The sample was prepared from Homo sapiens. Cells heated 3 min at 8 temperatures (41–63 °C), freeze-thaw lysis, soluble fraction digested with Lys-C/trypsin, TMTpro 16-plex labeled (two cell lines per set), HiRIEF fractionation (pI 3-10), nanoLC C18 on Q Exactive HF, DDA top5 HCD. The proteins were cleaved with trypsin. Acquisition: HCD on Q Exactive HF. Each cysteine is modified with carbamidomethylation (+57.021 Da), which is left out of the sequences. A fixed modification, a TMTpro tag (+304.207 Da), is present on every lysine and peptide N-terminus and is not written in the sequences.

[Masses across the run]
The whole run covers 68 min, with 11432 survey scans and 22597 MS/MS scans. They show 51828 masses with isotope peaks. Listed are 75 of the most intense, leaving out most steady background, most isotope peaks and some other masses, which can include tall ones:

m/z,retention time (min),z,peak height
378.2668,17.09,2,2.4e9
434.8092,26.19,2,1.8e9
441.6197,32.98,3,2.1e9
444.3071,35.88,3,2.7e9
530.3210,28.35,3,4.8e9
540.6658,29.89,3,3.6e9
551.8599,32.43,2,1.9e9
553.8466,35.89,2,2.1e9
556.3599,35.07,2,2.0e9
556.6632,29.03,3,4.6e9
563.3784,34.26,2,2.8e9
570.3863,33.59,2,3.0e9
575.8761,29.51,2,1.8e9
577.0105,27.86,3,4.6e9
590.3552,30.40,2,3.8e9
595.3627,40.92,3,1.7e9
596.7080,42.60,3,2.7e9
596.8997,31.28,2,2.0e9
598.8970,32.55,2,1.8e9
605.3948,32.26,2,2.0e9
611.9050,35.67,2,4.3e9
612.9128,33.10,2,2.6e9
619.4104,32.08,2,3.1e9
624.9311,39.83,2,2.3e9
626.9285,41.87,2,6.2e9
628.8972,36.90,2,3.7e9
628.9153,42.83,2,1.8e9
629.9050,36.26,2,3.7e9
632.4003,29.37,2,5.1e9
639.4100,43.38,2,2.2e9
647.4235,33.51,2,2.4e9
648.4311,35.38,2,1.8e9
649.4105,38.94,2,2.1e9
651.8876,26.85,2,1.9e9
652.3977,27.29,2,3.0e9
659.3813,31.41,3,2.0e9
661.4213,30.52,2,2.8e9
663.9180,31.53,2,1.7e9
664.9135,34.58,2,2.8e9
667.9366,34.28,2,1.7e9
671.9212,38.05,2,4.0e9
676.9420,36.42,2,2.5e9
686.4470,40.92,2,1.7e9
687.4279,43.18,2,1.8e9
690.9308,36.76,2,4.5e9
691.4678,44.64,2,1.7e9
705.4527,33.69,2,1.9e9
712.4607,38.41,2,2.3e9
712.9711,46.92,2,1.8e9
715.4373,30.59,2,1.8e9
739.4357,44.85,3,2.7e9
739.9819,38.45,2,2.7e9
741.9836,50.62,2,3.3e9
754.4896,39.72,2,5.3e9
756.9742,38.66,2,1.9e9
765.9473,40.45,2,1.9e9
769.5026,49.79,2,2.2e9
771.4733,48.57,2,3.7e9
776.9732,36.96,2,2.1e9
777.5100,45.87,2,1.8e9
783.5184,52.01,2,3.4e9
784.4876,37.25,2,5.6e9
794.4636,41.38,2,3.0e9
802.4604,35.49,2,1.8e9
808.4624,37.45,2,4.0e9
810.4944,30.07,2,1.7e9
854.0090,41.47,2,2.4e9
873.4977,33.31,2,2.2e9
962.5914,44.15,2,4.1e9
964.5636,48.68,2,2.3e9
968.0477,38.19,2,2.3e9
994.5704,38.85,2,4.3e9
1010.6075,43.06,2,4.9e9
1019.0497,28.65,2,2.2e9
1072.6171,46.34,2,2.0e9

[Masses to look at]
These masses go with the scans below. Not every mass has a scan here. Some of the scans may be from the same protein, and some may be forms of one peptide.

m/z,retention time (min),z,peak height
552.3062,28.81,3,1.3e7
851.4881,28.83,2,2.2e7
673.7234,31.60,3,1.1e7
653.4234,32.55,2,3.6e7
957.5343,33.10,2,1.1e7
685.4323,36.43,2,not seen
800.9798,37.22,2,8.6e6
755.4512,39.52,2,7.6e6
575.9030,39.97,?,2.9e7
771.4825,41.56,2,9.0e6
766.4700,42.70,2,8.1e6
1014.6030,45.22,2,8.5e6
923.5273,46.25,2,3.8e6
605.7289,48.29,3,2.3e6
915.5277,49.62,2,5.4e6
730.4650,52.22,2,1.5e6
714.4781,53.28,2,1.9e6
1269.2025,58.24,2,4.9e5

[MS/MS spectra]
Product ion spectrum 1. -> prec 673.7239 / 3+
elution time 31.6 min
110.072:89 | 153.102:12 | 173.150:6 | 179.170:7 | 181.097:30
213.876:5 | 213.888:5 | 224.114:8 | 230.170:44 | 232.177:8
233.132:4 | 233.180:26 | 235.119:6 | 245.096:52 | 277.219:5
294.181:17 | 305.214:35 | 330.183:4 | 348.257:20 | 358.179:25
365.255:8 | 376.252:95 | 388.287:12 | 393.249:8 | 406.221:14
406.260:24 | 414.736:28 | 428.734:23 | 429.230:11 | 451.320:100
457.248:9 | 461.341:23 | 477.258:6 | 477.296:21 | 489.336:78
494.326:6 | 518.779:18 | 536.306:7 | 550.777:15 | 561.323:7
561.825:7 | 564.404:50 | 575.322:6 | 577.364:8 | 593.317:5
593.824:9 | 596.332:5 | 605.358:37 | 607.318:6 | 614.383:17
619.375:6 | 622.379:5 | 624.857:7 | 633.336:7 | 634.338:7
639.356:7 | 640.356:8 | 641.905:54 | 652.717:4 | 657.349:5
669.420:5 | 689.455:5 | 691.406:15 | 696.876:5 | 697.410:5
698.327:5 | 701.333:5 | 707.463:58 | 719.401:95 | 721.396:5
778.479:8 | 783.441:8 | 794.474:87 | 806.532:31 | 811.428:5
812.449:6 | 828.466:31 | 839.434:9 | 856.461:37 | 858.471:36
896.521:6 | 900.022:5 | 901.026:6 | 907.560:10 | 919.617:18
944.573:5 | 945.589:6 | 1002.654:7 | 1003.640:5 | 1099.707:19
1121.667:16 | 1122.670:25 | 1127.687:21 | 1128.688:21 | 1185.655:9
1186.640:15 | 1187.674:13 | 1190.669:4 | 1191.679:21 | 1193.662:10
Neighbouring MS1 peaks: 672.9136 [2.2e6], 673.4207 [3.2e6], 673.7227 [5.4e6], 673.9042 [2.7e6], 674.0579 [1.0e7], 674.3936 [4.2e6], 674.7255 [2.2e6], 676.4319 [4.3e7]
Peak annotations: 451.320 y1 +K, 564.404 y2 +L, 707.463 y3 +E[Methyl], 806.532 y4 +V, 919.617 y5 +L, 406.260 b1 +T, 477.296 b2 +A, 605.358 b3 +Q, 719.401 b4 +N, 856.461 b5 +H, 428.734 b5^2, 477.258 b6^2 +P, 550.777 b7^2 +M[Oxidation], 607.318 b8^2 +L, 689.455 y3-H2O, 1002.654 y6-CH4SO, 1099.707 y7-CH4SO, 839.434 b5-NH3, 577.364 a3, 691.406 a4, 828.466 a5, 358.179 int(PM[Oxidation]L), 457.248 int(PM[Oxidation]LV), 110.072 imm. H, 305.214 intact tag
Sequences that fit:
1) TAQNHPM[Oxidation]LVE[Methyl]LK - very likely, 90%

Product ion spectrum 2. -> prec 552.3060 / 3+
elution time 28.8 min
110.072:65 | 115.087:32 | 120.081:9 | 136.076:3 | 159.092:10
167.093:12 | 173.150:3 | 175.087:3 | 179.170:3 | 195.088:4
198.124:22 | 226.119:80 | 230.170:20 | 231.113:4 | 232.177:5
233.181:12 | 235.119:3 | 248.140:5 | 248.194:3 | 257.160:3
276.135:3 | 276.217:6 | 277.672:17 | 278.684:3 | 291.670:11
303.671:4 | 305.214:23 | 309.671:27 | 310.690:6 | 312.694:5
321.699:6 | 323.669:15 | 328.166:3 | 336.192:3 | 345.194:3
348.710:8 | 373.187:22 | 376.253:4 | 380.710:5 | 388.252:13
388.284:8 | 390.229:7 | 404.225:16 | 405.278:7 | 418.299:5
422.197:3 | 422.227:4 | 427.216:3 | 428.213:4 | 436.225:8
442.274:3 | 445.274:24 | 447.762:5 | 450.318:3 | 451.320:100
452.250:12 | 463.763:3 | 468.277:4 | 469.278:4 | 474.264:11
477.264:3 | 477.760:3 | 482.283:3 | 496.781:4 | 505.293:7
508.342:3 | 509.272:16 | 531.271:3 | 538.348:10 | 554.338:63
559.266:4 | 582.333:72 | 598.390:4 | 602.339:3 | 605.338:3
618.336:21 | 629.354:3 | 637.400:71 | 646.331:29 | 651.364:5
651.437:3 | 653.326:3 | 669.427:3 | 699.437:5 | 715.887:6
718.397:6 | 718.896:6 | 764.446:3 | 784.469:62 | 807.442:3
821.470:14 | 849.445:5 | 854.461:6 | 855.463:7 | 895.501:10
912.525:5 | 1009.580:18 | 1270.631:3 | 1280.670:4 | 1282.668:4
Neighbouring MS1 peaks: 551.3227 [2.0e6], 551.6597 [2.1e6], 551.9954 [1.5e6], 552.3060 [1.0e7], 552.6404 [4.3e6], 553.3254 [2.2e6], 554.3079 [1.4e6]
Peak annotations: 451.320 y1 +K, 637.400 y2 +W, 784.469 y3 +F, 912.525 y4 +Q, 1009.580 y5 +P, 505.293 y5^2, 602.339 y7^2 +GH, 452.250 b1 +M[Oxidation], 509.272 b2 +G, 646.331 b3 +H, 323.669 b3^2, 436.225 b5^2 +PQ, 310.690 y2-NH3^2, 895.501 y4-NH3, 496.781 y5-NH3^2, 445.274 b2-CH4SO, 582.333 b3-CH4SO, 807.442 b5-CH4SO, 427.216 b5-H2O^2, 618.336 a3, 373.187 int(PQF), 559.266 int(PQFW), 110.072 imm. H, 120.081 imm. F, 159.092 imm. W, 305.214 intact tag
Sequences that fit:
1) M[Oxidation]GHPQFWK - near certain, 99%

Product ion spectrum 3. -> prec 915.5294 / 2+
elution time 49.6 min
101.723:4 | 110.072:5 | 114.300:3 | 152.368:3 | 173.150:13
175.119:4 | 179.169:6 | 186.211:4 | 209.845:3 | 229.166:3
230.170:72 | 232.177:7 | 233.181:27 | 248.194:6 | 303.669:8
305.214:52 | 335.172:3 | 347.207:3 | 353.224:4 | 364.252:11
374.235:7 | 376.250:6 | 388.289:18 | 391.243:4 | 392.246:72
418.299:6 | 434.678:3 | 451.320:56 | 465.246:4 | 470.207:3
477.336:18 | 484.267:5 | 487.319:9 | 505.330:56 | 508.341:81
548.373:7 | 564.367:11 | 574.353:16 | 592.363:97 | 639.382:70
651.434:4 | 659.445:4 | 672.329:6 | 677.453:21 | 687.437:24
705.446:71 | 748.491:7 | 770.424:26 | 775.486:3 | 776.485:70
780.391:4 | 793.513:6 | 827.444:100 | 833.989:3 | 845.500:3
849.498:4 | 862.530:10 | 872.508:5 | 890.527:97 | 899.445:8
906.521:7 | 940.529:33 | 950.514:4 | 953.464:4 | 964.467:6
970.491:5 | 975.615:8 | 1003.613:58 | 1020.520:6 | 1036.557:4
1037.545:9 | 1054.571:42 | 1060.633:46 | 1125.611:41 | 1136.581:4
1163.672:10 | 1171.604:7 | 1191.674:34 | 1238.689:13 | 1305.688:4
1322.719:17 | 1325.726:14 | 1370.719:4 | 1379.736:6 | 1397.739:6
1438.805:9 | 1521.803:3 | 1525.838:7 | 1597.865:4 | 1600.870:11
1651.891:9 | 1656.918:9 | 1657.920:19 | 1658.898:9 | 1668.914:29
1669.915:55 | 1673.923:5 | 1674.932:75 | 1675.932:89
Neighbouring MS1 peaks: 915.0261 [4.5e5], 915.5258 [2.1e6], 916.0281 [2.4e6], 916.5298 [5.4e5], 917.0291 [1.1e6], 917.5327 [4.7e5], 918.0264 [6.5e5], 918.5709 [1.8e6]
Peak annotations: 451.320 y1 +K, 508.341 y2 +G, 639.382 y3 +M, 770.424 y4 +M, 827.444 y5 +G, 940.529 y6 +L, 1054.571 y7 +N, 1125.611 y8 +A, 1238.689 y9 +L, 1325.726 y10 +S, 1438.805 y11 +L, 392.246 b1 +S, 505.330 b2 +L, 592.363 b3 +S, 705.446 b4 +L, 776.485 b5 +A, 890.527 b6 +N, 1003.613 b7 +L, 1060.633 b8 +G, 1191.674 b9 +M, 1322.719 b10 +M, 1379.736 b11 +G, 1037.545 y7-NH3, 487.319 b2-H2O, 574.353 b3-H2O, 687.437 b4-H2O, 1305.688 b10-NH3, 364.252 a1, 477.336 a2, 564.367 a3, 677.453 a4, 748.491 a5, 862.530 a6, 975.615 a7, 1163.672 a9, 906.521 prec-H2O^2, 305.214 intact tag
Sequences that fit:
1) SLSLANLGMMGK - near certain, 99%

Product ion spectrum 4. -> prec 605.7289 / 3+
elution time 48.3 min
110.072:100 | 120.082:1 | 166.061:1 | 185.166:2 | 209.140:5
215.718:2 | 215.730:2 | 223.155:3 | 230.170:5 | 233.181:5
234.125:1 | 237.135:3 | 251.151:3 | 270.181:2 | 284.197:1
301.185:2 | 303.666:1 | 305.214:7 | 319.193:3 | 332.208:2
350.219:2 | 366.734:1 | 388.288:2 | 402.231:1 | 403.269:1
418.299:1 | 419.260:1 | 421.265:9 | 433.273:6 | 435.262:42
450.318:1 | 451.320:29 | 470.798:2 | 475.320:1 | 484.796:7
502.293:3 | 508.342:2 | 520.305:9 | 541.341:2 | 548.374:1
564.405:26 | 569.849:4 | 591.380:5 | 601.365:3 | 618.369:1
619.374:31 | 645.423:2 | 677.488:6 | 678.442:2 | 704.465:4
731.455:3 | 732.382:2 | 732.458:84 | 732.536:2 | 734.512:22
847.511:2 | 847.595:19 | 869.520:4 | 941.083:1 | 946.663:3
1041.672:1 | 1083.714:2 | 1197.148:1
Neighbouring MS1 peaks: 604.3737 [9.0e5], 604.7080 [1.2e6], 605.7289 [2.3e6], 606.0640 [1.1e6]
Peak annotations: 451.320 y1 +K, 564.405 y2 +L, 677.488 y3 +I, 734.512 y4 +G, 847.595 y5 +L, 946.663 y6 +V, 1083.714 y7 +H, 433.273 b1 +Q, 520.305 b2 +S, 619.374 b3 +V, 732.458 b4 +L, 869.520 b5 +H, 435.262 b5^2, 484.796 b6^2 +V, 541.341 b7^2 +L, 569.849 b8^2 +G, 502.293 b2-H2O, 601.365 b3-H2O, 591.380 a3, 704.465 a4, 209.140 int(HV-CO), 223.155 int(LH-CO), 237.135 int(HV), 251.151 int(LH), 270.181 int(VLG), 284.197 int(LGI), 350.219 int(VLH), 110.072 imm. H, 305.214 intact tag
Sequences that fit:
1) QSVLHVLGILK - near certain, 99%

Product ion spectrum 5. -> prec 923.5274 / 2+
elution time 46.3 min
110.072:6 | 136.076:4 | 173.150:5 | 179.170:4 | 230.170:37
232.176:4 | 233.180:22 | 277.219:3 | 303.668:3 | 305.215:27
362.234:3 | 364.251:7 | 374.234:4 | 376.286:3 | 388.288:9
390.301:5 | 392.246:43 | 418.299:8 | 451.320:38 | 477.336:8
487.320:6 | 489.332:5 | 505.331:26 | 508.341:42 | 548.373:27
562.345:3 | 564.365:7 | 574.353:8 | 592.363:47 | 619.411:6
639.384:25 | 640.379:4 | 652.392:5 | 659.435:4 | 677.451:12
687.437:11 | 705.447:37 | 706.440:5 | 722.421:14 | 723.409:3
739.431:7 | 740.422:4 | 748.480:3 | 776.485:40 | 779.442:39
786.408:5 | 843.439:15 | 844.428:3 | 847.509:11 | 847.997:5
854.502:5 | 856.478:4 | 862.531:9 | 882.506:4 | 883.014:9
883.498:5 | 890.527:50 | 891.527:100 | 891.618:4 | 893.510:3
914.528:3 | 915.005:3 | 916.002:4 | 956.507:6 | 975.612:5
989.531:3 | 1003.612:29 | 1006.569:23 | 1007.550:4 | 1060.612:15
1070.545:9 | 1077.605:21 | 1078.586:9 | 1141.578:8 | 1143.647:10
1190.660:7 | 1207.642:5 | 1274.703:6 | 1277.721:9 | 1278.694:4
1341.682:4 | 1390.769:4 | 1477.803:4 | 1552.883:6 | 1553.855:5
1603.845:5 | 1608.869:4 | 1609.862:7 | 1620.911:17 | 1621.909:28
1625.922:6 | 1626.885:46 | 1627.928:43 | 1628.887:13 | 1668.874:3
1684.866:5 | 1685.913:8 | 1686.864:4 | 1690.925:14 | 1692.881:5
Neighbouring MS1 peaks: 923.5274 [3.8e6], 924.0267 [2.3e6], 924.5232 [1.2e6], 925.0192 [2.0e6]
Compared with scan 3, this peptide measures about 16.00 Da heavier. Recurring here: scan 3's b3, b4, b5, b6, b7, y1, y2 and y3. Shifted by that mass: scan 3's y5 to 843.439.
Peak annotations: 451.320 y1 +K, 508.341 y2 +G, 639.384 y3 +M, 843.439 y5 +GM[Oxidation], 392.246 b1 +S, 505.331 b2 +L, 592.363 b3 +S, 705.447 b4 +L, 776.485 b5 +A, 890.527 b6 +N, 1003.612 b7 +L, 722.421 y4-CH4SO, 779.442 y5-CH4SO, 1006.569 y7-CH4SO, 1077.605 y8-CH4SO, 1277.721 y10-CH4SO, 487.320 b2-H2O, 574.353 b3-H2O, 687.437 b4-H2O, 1274.703 b10-CH4SO, 364.251 a1, 477.336 a2, 564.365 a3, 677.451 a4, 862.531 a6, 975.612 a7, 891.527 prec-CH4SO^2, 915.005 prec-NH3^2, 305.215 intact tag
Sequences that fit:
1) SLSLANLGM[Oxidation]MGK - near certain, 99%

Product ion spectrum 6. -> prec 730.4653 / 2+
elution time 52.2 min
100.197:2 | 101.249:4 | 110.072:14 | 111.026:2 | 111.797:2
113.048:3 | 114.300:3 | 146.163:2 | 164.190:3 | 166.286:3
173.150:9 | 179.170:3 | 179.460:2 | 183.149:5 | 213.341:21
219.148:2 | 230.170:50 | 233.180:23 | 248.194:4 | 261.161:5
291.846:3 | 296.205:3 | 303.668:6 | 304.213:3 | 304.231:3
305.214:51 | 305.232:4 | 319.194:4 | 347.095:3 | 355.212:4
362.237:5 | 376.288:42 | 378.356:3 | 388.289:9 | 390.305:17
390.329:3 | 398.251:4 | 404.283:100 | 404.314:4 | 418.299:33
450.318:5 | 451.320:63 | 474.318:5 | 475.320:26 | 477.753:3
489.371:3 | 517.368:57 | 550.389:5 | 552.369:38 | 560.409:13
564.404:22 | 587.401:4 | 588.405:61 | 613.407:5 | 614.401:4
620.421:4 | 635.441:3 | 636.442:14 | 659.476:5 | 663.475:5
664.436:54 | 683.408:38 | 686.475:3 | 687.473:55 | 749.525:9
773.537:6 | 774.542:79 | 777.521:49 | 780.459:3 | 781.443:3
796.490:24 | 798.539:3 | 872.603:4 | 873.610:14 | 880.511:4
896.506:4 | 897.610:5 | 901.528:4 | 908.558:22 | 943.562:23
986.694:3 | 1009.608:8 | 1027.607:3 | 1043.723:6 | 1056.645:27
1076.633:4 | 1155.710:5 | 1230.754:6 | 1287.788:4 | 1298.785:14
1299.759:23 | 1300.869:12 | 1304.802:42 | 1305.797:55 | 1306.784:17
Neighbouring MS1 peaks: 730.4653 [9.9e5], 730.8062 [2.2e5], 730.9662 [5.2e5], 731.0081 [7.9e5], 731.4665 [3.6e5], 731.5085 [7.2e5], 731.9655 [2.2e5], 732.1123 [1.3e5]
Peak annotations: 451.320 y1 +K, 552.369 y2 +T, 683.408 y3 +M, 796.490 y4 +L, 943.562 y5 +F, 1056.645 y6 +L, 404.283 b1 +V, 517.368 b2 +L, 664.436 b3 +F, 777.521 b4 +L, 908.558 b5 +M, 1009.608 b6 +T, 376.288 a1, 489.371 a2, 636.442 a3, 749.525 a4, 305.214 intact tag
Sequences that fit:
1) VLFLMTK - near certain, 99%

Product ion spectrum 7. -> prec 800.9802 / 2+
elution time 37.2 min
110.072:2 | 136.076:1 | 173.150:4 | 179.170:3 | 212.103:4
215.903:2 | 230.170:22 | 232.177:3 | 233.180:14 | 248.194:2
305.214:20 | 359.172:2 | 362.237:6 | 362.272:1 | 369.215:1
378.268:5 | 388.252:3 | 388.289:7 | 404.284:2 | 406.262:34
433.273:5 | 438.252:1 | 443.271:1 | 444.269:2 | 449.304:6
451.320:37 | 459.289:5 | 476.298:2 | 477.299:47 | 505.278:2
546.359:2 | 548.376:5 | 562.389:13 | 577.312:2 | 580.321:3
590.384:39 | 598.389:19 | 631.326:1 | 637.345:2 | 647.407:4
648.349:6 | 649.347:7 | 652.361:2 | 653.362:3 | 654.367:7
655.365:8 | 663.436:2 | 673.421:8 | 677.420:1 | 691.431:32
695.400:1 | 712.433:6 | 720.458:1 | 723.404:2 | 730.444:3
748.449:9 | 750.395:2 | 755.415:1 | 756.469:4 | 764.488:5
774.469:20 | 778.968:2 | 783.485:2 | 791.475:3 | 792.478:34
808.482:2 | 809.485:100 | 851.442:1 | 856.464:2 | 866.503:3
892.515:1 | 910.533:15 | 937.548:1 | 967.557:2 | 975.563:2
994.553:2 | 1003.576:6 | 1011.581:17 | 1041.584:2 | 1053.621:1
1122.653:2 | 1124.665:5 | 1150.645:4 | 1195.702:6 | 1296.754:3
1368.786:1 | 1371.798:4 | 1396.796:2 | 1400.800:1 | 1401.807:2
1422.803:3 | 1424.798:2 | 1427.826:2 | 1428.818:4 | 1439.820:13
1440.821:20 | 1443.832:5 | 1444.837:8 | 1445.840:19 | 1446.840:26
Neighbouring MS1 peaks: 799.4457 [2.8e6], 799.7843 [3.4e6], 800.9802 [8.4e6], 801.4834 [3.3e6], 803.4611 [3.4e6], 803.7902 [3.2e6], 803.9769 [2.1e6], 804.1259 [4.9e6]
Peak annotations: 451.320 y1 +K, 598.389 y2 +F, 712.433 y3 +N, 809.485 y4 +P, 910.533 y5 +T, 1011.581 y6 +T, 1124.665 y7 +I, 1195.702 y8 +A, 406.262 b1 +T, 477.299 b2 +A, 590.384 b3 +I, 691.431 b4 +T, 792.478 b5 +T, 1003.576 b7 +PN, 1150.645 b8 +F, 695.400 y3-NH3, 791.475 y4-H2O, 892.515 y5-H2O, 994.553 y6-NH3, 459.289 b2-H2O, 673.421 b4-H2O, 774.469 b5-H2O, 378.268 a1, 449.304 a2, 562.389 a3, 663.436 a4, 764.488 a5, 1122.653 a8, 212.103 int(PN), 359.172 int(PNF), 305.214 intact tag
Sequences that fit:
1) TAITTPNFK - near certain, 99%

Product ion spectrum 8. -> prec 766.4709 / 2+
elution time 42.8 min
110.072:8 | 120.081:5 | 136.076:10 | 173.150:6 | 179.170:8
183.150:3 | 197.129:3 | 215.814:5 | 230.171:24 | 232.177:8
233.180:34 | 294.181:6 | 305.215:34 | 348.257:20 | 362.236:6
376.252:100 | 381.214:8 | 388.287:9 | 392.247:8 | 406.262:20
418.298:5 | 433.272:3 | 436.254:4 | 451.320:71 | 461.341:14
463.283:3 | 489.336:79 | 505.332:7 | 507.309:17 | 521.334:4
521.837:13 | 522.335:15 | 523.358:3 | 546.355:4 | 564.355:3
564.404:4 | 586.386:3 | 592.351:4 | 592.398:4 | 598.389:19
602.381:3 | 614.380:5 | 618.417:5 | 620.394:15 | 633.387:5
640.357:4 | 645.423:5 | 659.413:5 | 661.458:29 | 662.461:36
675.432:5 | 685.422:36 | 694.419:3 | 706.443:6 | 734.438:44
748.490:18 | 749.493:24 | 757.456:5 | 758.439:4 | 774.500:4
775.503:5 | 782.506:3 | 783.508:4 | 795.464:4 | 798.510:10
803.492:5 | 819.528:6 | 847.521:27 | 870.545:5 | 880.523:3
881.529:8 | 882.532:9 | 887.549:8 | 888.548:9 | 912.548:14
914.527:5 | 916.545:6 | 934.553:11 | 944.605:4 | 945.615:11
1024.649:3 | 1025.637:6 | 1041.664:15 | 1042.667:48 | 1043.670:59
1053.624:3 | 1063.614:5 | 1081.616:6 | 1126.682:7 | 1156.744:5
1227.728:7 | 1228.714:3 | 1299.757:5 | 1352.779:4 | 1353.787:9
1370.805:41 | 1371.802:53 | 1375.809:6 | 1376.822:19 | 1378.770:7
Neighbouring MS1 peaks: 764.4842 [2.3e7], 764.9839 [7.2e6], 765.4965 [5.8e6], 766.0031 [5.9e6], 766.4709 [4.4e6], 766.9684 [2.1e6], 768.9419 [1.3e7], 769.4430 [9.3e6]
Peak annotations: 451.320 y1 +K, 598.389 y2 +F, 685.422 y3 +S, 798.510 y4 +I, 912.548 y5 +N, 1025.637 y6 +L, 1126.682 y7 +T, 406.262 b1 +T, 507.309 b2 +T, 620.394 b3 +L, 734.438 b4 +N, 847.521 b5 +I, 934.553 b6 +S, 1081.616 b7 +F, 602.381 b3-H2O, 916.545 b6-H2O, 1063.614 b7-H2O, 592.398 a3, 706.443 a4, 819.528 a5, 1053.624 a7, 120.081 imm. F, 305.215 intact tag
Sequences that fit:
1) TTLNISFK - near certain, 99%

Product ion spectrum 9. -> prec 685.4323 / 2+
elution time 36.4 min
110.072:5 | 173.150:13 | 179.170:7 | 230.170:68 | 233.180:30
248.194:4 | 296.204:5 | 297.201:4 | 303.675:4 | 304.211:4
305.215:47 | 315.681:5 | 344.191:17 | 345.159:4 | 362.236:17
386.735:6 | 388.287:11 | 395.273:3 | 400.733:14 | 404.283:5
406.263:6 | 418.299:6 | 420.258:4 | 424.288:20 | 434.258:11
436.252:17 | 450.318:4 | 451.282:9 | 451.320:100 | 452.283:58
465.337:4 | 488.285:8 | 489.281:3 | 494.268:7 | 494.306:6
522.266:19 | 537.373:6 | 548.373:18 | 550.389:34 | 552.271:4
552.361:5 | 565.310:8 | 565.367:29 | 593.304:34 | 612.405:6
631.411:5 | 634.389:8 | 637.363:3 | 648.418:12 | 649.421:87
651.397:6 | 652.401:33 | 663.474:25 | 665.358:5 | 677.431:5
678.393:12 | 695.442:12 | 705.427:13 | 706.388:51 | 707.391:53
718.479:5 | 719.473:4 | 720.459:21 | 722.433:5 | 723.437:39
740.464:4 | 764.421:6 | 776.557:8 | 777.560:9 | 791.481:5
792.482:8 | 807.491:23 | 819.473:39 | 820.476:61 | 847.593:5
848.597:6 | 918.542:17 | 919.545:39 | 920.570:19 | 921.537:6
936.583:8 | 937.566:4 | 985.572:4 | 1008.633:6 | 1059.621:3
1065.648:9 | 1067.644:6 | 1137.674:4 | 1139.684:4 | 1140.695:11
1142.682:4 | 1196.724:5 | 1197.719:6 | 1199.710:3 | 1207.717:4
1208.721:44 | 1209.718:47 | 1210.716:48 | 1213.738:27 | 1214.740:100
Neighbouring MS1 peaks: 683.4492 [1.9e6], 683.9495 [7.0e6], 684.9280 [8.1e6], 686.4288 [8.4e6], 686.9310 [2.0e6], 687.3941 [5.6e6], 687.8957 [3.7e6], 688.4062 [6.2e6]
Peak annotations: 451.320 y1 +K, 550.389 y2 +V, 663.474 y3 +L, 776.557 y4 +L, 847.593 y5 +A, 362.236 b1 +G, 522.266 b2 +C, 593.304 b3 +A, 706.388 b4 +L, 819.473 b5 +L, 918.542 b6 +V, 494.268 a2, 565.310 a3, 678.393 a4, 791.481 a5, 345.159 int(CAL), 305.215 intact tag, 707.391 b4 M+1, 777.560 y4 M+1, 792.482 a5 M+1, 820.476 b5 M+1, 848.597 y5 M+1, 919.545 b6 M+1
Sequences that fit:
1) GCALLVK picked at isotope +1 - near certain, 99%

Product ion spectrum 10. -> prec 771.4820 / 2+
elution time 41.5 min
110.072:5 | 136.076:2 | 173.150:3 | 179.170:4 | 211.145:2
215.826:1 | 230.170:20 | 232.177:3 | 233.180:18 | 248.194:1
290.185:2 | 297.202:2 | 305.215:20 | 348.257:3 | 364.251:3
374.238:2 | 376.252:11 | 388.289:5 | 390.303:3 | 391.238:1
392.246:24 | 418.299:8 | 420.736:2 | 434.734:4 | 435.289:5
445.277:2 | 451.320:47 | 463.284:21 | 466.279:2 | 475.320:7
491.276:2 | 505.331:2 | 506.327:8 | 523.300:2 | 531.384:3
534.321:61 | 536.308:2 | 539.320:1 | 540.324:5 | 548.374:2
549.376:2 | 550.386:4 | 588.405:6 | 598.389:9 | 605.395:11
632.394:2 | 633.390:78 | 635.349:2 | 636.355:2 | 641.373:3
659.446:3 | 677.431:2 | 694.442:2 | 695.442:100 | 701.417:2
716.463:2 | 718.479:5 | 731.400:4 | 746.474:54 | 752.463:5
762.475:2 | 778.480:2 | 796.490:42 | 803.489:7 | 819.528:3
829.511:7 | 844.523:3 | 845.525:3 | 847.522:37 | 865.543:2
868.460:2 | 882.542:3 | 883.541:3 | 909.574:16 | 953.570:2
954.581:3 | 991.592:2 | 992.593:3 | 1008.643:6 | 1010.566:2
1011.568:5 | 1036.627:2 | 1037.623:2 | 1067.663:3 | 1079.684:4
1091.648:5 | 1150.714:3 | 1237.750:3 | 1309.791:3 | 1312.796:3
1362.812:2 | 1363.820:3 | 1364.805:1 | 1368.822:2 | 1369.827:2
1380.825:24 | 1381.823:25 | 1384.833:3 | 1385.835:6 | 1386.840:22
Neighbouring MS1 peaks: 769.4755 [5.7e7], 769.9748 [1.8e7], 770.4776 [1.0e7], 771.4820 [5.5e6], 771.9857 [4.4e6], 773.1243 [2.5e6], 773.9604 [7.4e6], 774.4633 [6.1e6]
Peak annotations: 451.320 y1 +K, 598.389 y2 +F, 695.442 y3 +P, 796.490 y4 +T, 909.574 y5 +I, 1008.643 y6 +V, 1079.684 y7 +A, 1150.714 y8 +A, 392.246 b1 +S, 463.284 b2 +A, 534.321 b3 +A, 633.390 b4 +V, 746.474 b5 +I, 847.522 b6 +T, 1091.648 b8 +PF, 677.431 y3-H2O, 778.480 y4-H2O, 445.277 b2-H2O, 829.511 b6-H2O, 364.251 a1, 435.289 a2, 506.327 a3, 605.395 a4, 718.479 a5, 819.528 a6, 762.475 prec-H2O^2, 305.215 intact tag
Sequences that fit:
1) SAAVITPFK - near certain, 99%

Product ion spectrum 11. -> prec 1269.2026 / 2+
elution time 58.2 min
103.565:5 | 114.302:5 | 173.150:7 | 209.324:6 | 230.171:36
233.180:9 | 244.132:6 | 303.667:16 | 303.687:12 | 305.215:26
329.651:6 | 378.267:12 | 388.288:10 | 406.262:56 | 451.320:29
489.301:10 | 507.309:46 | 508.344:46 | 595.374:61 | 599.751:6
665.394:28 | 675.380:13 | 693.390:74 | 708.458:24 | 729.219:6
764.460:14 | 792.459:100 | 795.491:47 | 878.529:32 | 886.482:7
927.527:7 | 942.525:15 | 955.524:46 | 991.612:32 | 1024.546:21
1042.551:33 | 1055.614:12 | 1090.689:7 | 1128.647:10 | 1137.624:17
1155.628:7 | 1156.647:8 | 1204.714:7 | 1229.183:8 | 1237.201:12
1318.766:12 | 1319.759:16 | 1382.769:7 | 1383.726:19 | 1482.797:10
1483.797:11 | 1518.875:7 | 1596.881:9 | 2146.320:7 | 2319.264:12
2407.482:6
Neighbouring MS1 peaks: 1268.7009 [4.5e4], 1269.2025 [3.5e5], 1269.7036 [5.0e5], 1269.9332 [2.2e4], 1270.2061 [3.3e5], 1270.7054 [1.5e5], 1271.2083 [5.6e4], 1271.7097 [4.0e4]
Peak annotations: 451.320 y1 +K, 508.344 y2 +G, 595.374 y3 +S, 708.458 y4 +L, 795.491 y5 +S, 942.525 y6 +M[Oxidation], 1055.614 y7 +L, 1382.769 y10 +NNV, 406.262 b1 +T, 507.309 b2 +T, 693.390 b3 +W, 792.459 b4 +V, 955.524 b5 +Y, 1042.551 b6 +S, 1155.628 b7 +I, 1383.726 b9 +NN, 1482.797 b10 +V, 878.529 y6-CH4SO, 991.612 y7-CH4SO, 1318.766 y10-CH4SO, 1518.875 y12-CH4SO, 489.301 b2-H2O, 675.380 b3-H2O, 1024.546 b6-H2O, 1137.624 b7-H2O, 378.267 a1, 665.394 a3, 764.460 a4, 927.527 a5, 1237.201 prec-CH4SO^2, 305.215 intact tag, 1319.759 y10-CH4SO M+1, 1483.797 b10 M+1
Sequences that fit:
1) TTWVYSINNVLM[Oxidation]SLSGK - near certain, 99%

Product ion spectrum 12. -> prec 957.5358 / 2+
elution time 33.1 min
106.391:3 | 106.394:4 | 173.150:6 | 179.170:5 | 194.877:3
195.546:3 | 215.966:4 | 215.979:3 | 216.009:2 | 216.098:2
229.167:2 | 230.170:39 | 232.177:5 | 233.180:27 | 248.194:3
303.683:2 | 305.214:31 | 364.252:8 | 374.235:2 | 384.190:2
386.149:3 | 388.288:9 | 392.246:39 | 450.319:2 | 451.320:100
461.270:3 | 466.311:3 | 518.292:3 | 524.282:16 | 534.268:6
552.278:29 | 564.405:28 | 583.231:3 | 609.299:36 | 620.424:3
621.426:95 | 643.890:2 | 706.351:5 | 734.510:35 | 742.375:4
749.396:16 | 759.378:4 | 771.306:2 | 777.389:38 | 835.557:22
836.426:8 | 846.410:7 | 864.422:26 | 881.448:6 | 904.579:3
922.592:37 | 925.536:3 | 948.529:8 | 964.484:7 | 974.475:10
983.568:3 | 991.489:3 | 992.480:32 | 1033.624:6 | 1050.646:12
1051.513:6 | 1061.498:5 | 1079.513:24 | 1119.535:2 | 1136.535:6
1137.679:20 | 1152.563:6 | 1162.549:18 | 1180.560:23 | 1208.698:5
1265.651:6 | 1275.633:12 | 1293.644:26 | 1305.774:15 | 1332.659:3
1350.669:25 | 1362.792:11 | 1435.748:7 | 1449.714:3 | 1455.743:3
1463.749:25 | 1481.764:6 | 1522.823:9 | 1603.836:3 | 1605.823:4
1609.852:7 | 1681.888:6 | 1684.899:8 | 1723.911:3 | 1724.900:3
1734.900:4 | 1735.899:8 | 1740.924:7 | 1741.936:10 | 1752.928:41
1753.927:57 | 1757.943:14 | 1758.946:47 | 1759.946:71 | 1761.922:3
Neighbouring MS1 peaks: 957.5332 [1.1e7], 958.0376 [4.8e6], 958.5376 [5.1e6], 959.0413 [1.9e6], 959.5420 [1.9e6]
Peak annotations: 451.320 y1 +K, 564.405 y2 +L, 621.426 y3 +G, 734.510 y4 +L, 835.557 y5 +T, 922.592 y6 +S, 1050.646 y7 +Q, 1137.679 y8 +S, 1305.774 y10 +PA, 1362.792 y11 +G, 1522.823 y12 +C, 392.246 b1 +S, 552.278 b2 +C, 609.299 b3 +G, 706.351 b4 +P, 777.389 b5 +A, 864.422 b6 +S, 992.480 b7 +Q, 1079.513 b8 +S, 1180.560 b9 +T, 1293.644 b10 +L, 1350.669 b11 +G, 1463.749 b12 +L, 904.579 y6-H2O, 1033.624 y7-NH3, 534.268 b2-H2O, 759.378 b5-H2O, 846.410 b6-H2O, 974.475 b7-H2O, 1061.498 b8-H2O, 1162.549 b9-H2O, 1275.633 b10-H2O, 1332.659 b11-H2O, 364.252 a1, 524.282 a2, 749.396 a5, 836.426 a6, 964.484 a7, 1051.513 a8, 1152.563 a9, 1265.651 a10, 1435.748 a12, 948.529 prec-H2O^2, 216.098 int(SQ), 384.190 int(PASQ), 386.149 int(CGPA), 305.214 intact tag
Sequences that fit:
1) SCGPASQSTLGLK - near certain, 99%

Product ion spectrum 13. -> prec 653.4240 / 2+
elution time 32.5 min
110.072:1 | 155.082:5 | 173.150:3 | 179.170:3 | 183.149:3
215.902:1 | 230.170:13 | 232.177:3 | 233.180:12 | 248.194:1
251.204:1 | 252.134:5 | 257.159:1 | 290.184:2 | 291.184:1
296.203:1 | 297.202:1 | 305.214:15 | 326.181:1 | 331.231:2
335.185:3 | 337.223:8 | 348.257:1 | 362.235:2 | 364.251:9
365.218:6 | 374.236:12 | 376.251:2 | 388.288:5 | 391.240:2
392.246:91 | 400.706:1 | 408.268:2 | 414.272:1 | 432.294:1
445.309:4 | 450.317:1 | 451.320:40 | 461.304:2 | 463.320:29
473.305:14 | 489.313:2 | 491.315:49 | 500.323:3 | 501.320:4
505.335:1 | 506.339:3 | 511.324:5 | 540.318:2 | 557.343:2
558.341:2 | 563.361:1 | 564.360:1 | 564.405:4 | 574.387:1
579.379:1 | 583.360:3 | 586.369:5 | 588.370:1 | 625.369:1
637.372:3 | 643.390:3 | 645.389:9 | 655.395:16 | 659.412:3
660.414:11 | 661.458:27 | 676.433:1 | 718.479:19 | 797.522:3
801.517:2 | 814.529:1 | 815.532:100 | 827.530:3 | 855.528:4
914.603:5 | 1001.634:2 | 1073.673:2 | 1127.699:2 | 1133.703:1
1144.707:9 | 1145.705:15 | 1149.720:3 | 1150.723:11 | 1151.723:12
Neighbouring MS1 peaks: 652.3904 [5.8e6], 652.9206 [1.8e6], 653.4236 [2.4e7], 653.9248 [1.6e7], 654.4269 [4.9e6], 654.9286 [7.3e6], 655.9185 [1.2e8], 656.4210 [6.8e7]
Peak annotations: 451.320 y1 +K, 564.405 y2 +L, 661.458 y3 +P, 718.479 y4 +G, 815.532 y5 +P, 408.268 y5^2, 914.603 y6 +V, 392.246 b1 +S, 491.315 b2 +V, 588.370 b3 +P, 645.389 b4 +G, 855.528 b6 +PL, 473.305 b2-H2O, 364.251 a1, 463.320 a2, 827.530 a6, 155.082 int(PG), 252.134 int(PGP), 365.218 int(PGPL), 305.214 intact tag
Sequences that fit:
1) SVPGPLK - near certain, 99%

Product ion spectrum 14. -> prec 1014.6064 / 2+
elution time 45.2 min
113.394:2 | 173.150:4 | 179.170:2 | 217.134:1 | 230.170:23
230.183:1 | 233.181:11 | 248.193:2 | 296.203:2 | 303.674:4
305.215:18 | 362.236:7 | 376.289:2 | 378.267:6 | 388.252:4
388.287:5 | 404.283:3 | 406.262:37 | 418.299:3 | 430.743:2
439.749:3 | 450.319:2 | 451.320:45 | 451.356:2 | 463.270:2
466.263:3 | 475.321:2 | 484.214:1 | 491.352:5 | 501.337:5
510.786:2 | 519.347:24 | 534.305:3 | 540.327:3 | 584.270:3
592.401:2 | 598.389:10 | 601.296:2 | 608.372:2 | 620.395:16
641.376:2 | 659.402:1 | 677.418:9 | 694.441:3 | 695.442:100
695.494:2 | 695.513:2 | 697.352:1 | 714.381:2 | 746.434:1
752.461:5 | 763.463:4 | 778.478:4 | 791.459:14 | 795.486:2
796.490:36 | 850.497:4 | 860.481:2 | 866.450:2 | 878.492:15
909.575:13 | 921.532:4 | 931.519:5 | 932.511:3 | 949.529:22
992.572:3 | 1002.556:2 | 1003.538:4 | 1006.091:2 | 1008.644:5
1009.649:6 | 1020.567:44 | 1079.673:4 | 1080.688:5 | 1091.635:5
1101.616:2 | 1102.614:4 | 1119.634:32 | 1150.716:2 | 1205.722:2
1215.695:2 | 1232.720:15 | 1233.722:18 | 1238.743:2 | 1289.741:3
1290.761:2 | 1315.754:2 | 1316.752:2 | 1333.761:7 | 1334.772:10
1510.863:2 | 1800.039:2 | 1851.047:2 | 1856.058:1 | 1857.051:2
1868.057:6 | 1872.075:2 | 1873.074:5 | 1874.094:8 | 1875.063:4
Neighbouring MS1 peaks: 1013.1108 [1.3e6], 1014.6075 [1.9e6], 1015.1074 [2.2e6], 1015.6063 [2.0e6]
Against scan 10, the neutral mass is about 486.25 Da heavier. Shared peaks include scan 10's y1, y2, y3, y4, y5, y6, y7 and y8. Moved by the same mass: scan 10's b1 to 878.492 (b6 here), b2 to 949.529 (b7 here), b3 to 1020.567 (b8 here), b4 to 1119.634 (b9 here), b5 to 1232.720 (b10 here).
Peak annotations: 451.320 y1 +K, 598.389 y2 +F, 695.442 y3 +P, 796.490 y4 +T, 909.575 y5 +I, 1008.644 y6 +V, 1079.673 y7 +A, 1150.716 y8 +A, 406.262 b1 +T, 519.347 b2 +I, 620.395 b3 +T, 677.418 b4 +G, 791.459 b5 +N, 878.492 b6 +S, 949.529 b7 +A, 1020.567 b8 +A, 1119.634 b9 +V, 1232.720 b10 +I, 1333.761 b11 +T, 778.478 y4-H2O, 1334.772 y10-NH3, 746.434 y12-H2O^2, 501.337 b2-H2O, 659.402 b4-H2O, 860.481 b6-H2O, 931.519 b7-H2O, 932.511 b7-NH3, 1002.556 b8-H2O, 1003.538 b8-NH3, 1101.616 b9-H2O, 1102.614 b9-NH3, 1215.695 b10-NH3, 1315.754 b11-H2O, 378.267 a1, 491.352 a2, 592.401 a3, 763.463 a5, 850.497 a6, 921.532 a7, 992.572 a8, 1091.635 a9, 1006.091 prec-NH3^2, 305.215 intact tag, 1009.649 y6 M+1, 1233.722 b10 M+1, 1316.752 b11-H2O M+1
Sequences that fit:
1) TITGNSAAVITPFK - near certain, 99%

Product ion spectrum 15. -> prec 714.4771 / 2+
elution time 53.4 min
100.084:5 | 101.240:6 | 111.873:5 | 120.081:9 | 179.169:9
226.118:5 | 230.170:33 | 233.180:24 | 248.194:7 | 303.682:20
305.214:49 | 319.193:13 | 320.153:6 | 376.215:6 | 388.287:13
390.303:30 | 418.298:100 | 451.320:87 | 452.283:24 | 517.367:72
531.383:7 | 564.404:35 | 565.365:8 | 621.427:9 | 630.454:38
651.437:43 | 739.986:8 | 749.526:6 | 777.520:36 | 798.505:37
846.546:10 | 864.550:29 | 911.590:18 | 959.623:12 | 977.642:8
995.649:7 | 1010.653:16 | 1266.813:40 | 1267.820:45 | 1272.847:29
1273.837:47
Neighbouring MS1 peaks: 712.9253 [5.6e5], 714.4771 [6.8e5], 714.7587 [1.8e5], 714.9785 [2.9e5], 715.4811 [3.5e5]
Peak annotations: 451.320 y1 +K, 564.404 y2 +L, 651.437 y3 +S, 798.505 y4 +F, 911.590 y5 +L, 1010.653 y6 +V, 418.298 b1 +L, 517.367 b2 +V, 630.454 b3 +L, 777.520 b4 +F, 864.550 b5 +S, 977.642 b6 +L, 846.546 b5-H2O, 959.623 b6-H2O, 390.303 a1, 749.526 a4, 120.081 imm. F, 305.214 intact tag
Sequences that fit:
1) LVLFSLK - near certain, 99%

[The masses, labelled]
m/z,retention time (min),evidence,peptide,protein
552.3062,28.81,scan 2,M[Oxidation]GHPQFWK,DGLUCY
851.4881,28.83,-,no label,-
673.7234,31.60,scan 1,TAQNHPM[Oxidation]LVE[Methyl]LK,LSM4
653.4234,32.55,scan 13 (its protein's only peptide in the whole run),SVPGPLK,STK4 (rests on one peptide)
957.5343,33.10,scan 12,SCGPASQSTLGLK,NUSAP1
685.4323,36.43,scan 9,GCALLVK picked at isotope +1,MAP4K1
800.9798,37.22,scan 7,TAITTPNFK,NUSAP1
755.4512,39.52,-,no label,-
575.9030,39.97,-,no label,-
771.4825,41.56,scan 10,SAAVITPFK,NUSAP1
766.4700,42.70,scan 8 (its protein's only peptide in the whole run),TTLNISFK,VPS13A (rests on one peptide)
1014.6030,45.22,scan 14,TITGNSAAVITPFK,NUSAP1
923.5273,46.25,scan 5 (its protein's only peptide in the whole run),SLSLANLGM[Oxidation]MGK,FBXL18 (rests on one peptide)
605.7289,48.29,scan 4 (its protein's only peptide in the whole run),QSVLHVLGILK,ZNFX1 (rests on one peptide)
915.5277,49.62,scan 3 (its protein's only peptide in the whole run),SLSLANLGMMGK,FBXL18 (rests on one peptide)
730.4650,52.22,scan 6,VLFLMTK,MAP4K1
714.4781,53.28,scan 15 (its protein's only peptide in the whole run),LVLFSLK,HPS3 (rests on one peptide)
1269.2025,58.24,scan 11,TTWVYSINNVLM[Oxidation]SLSGK,MAP4K1

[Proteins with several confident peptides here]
- Scans 6, 9 and 11: 3 peptides of Mitogen-activated protein kinase kinase kinase kinase 1 (MAP4K1, Q92918). These scans cover residues 223-229, 483-489 and 542-558 of its 833 residues.
- Scans 7, 10, 12 and 14: 4 peptides of Nucleolar and spindle-associated protein 1 (NUSAP1, Q9BXS6). These scans cover residues 178-186, 255-267 and 328-341 of its 441 residues.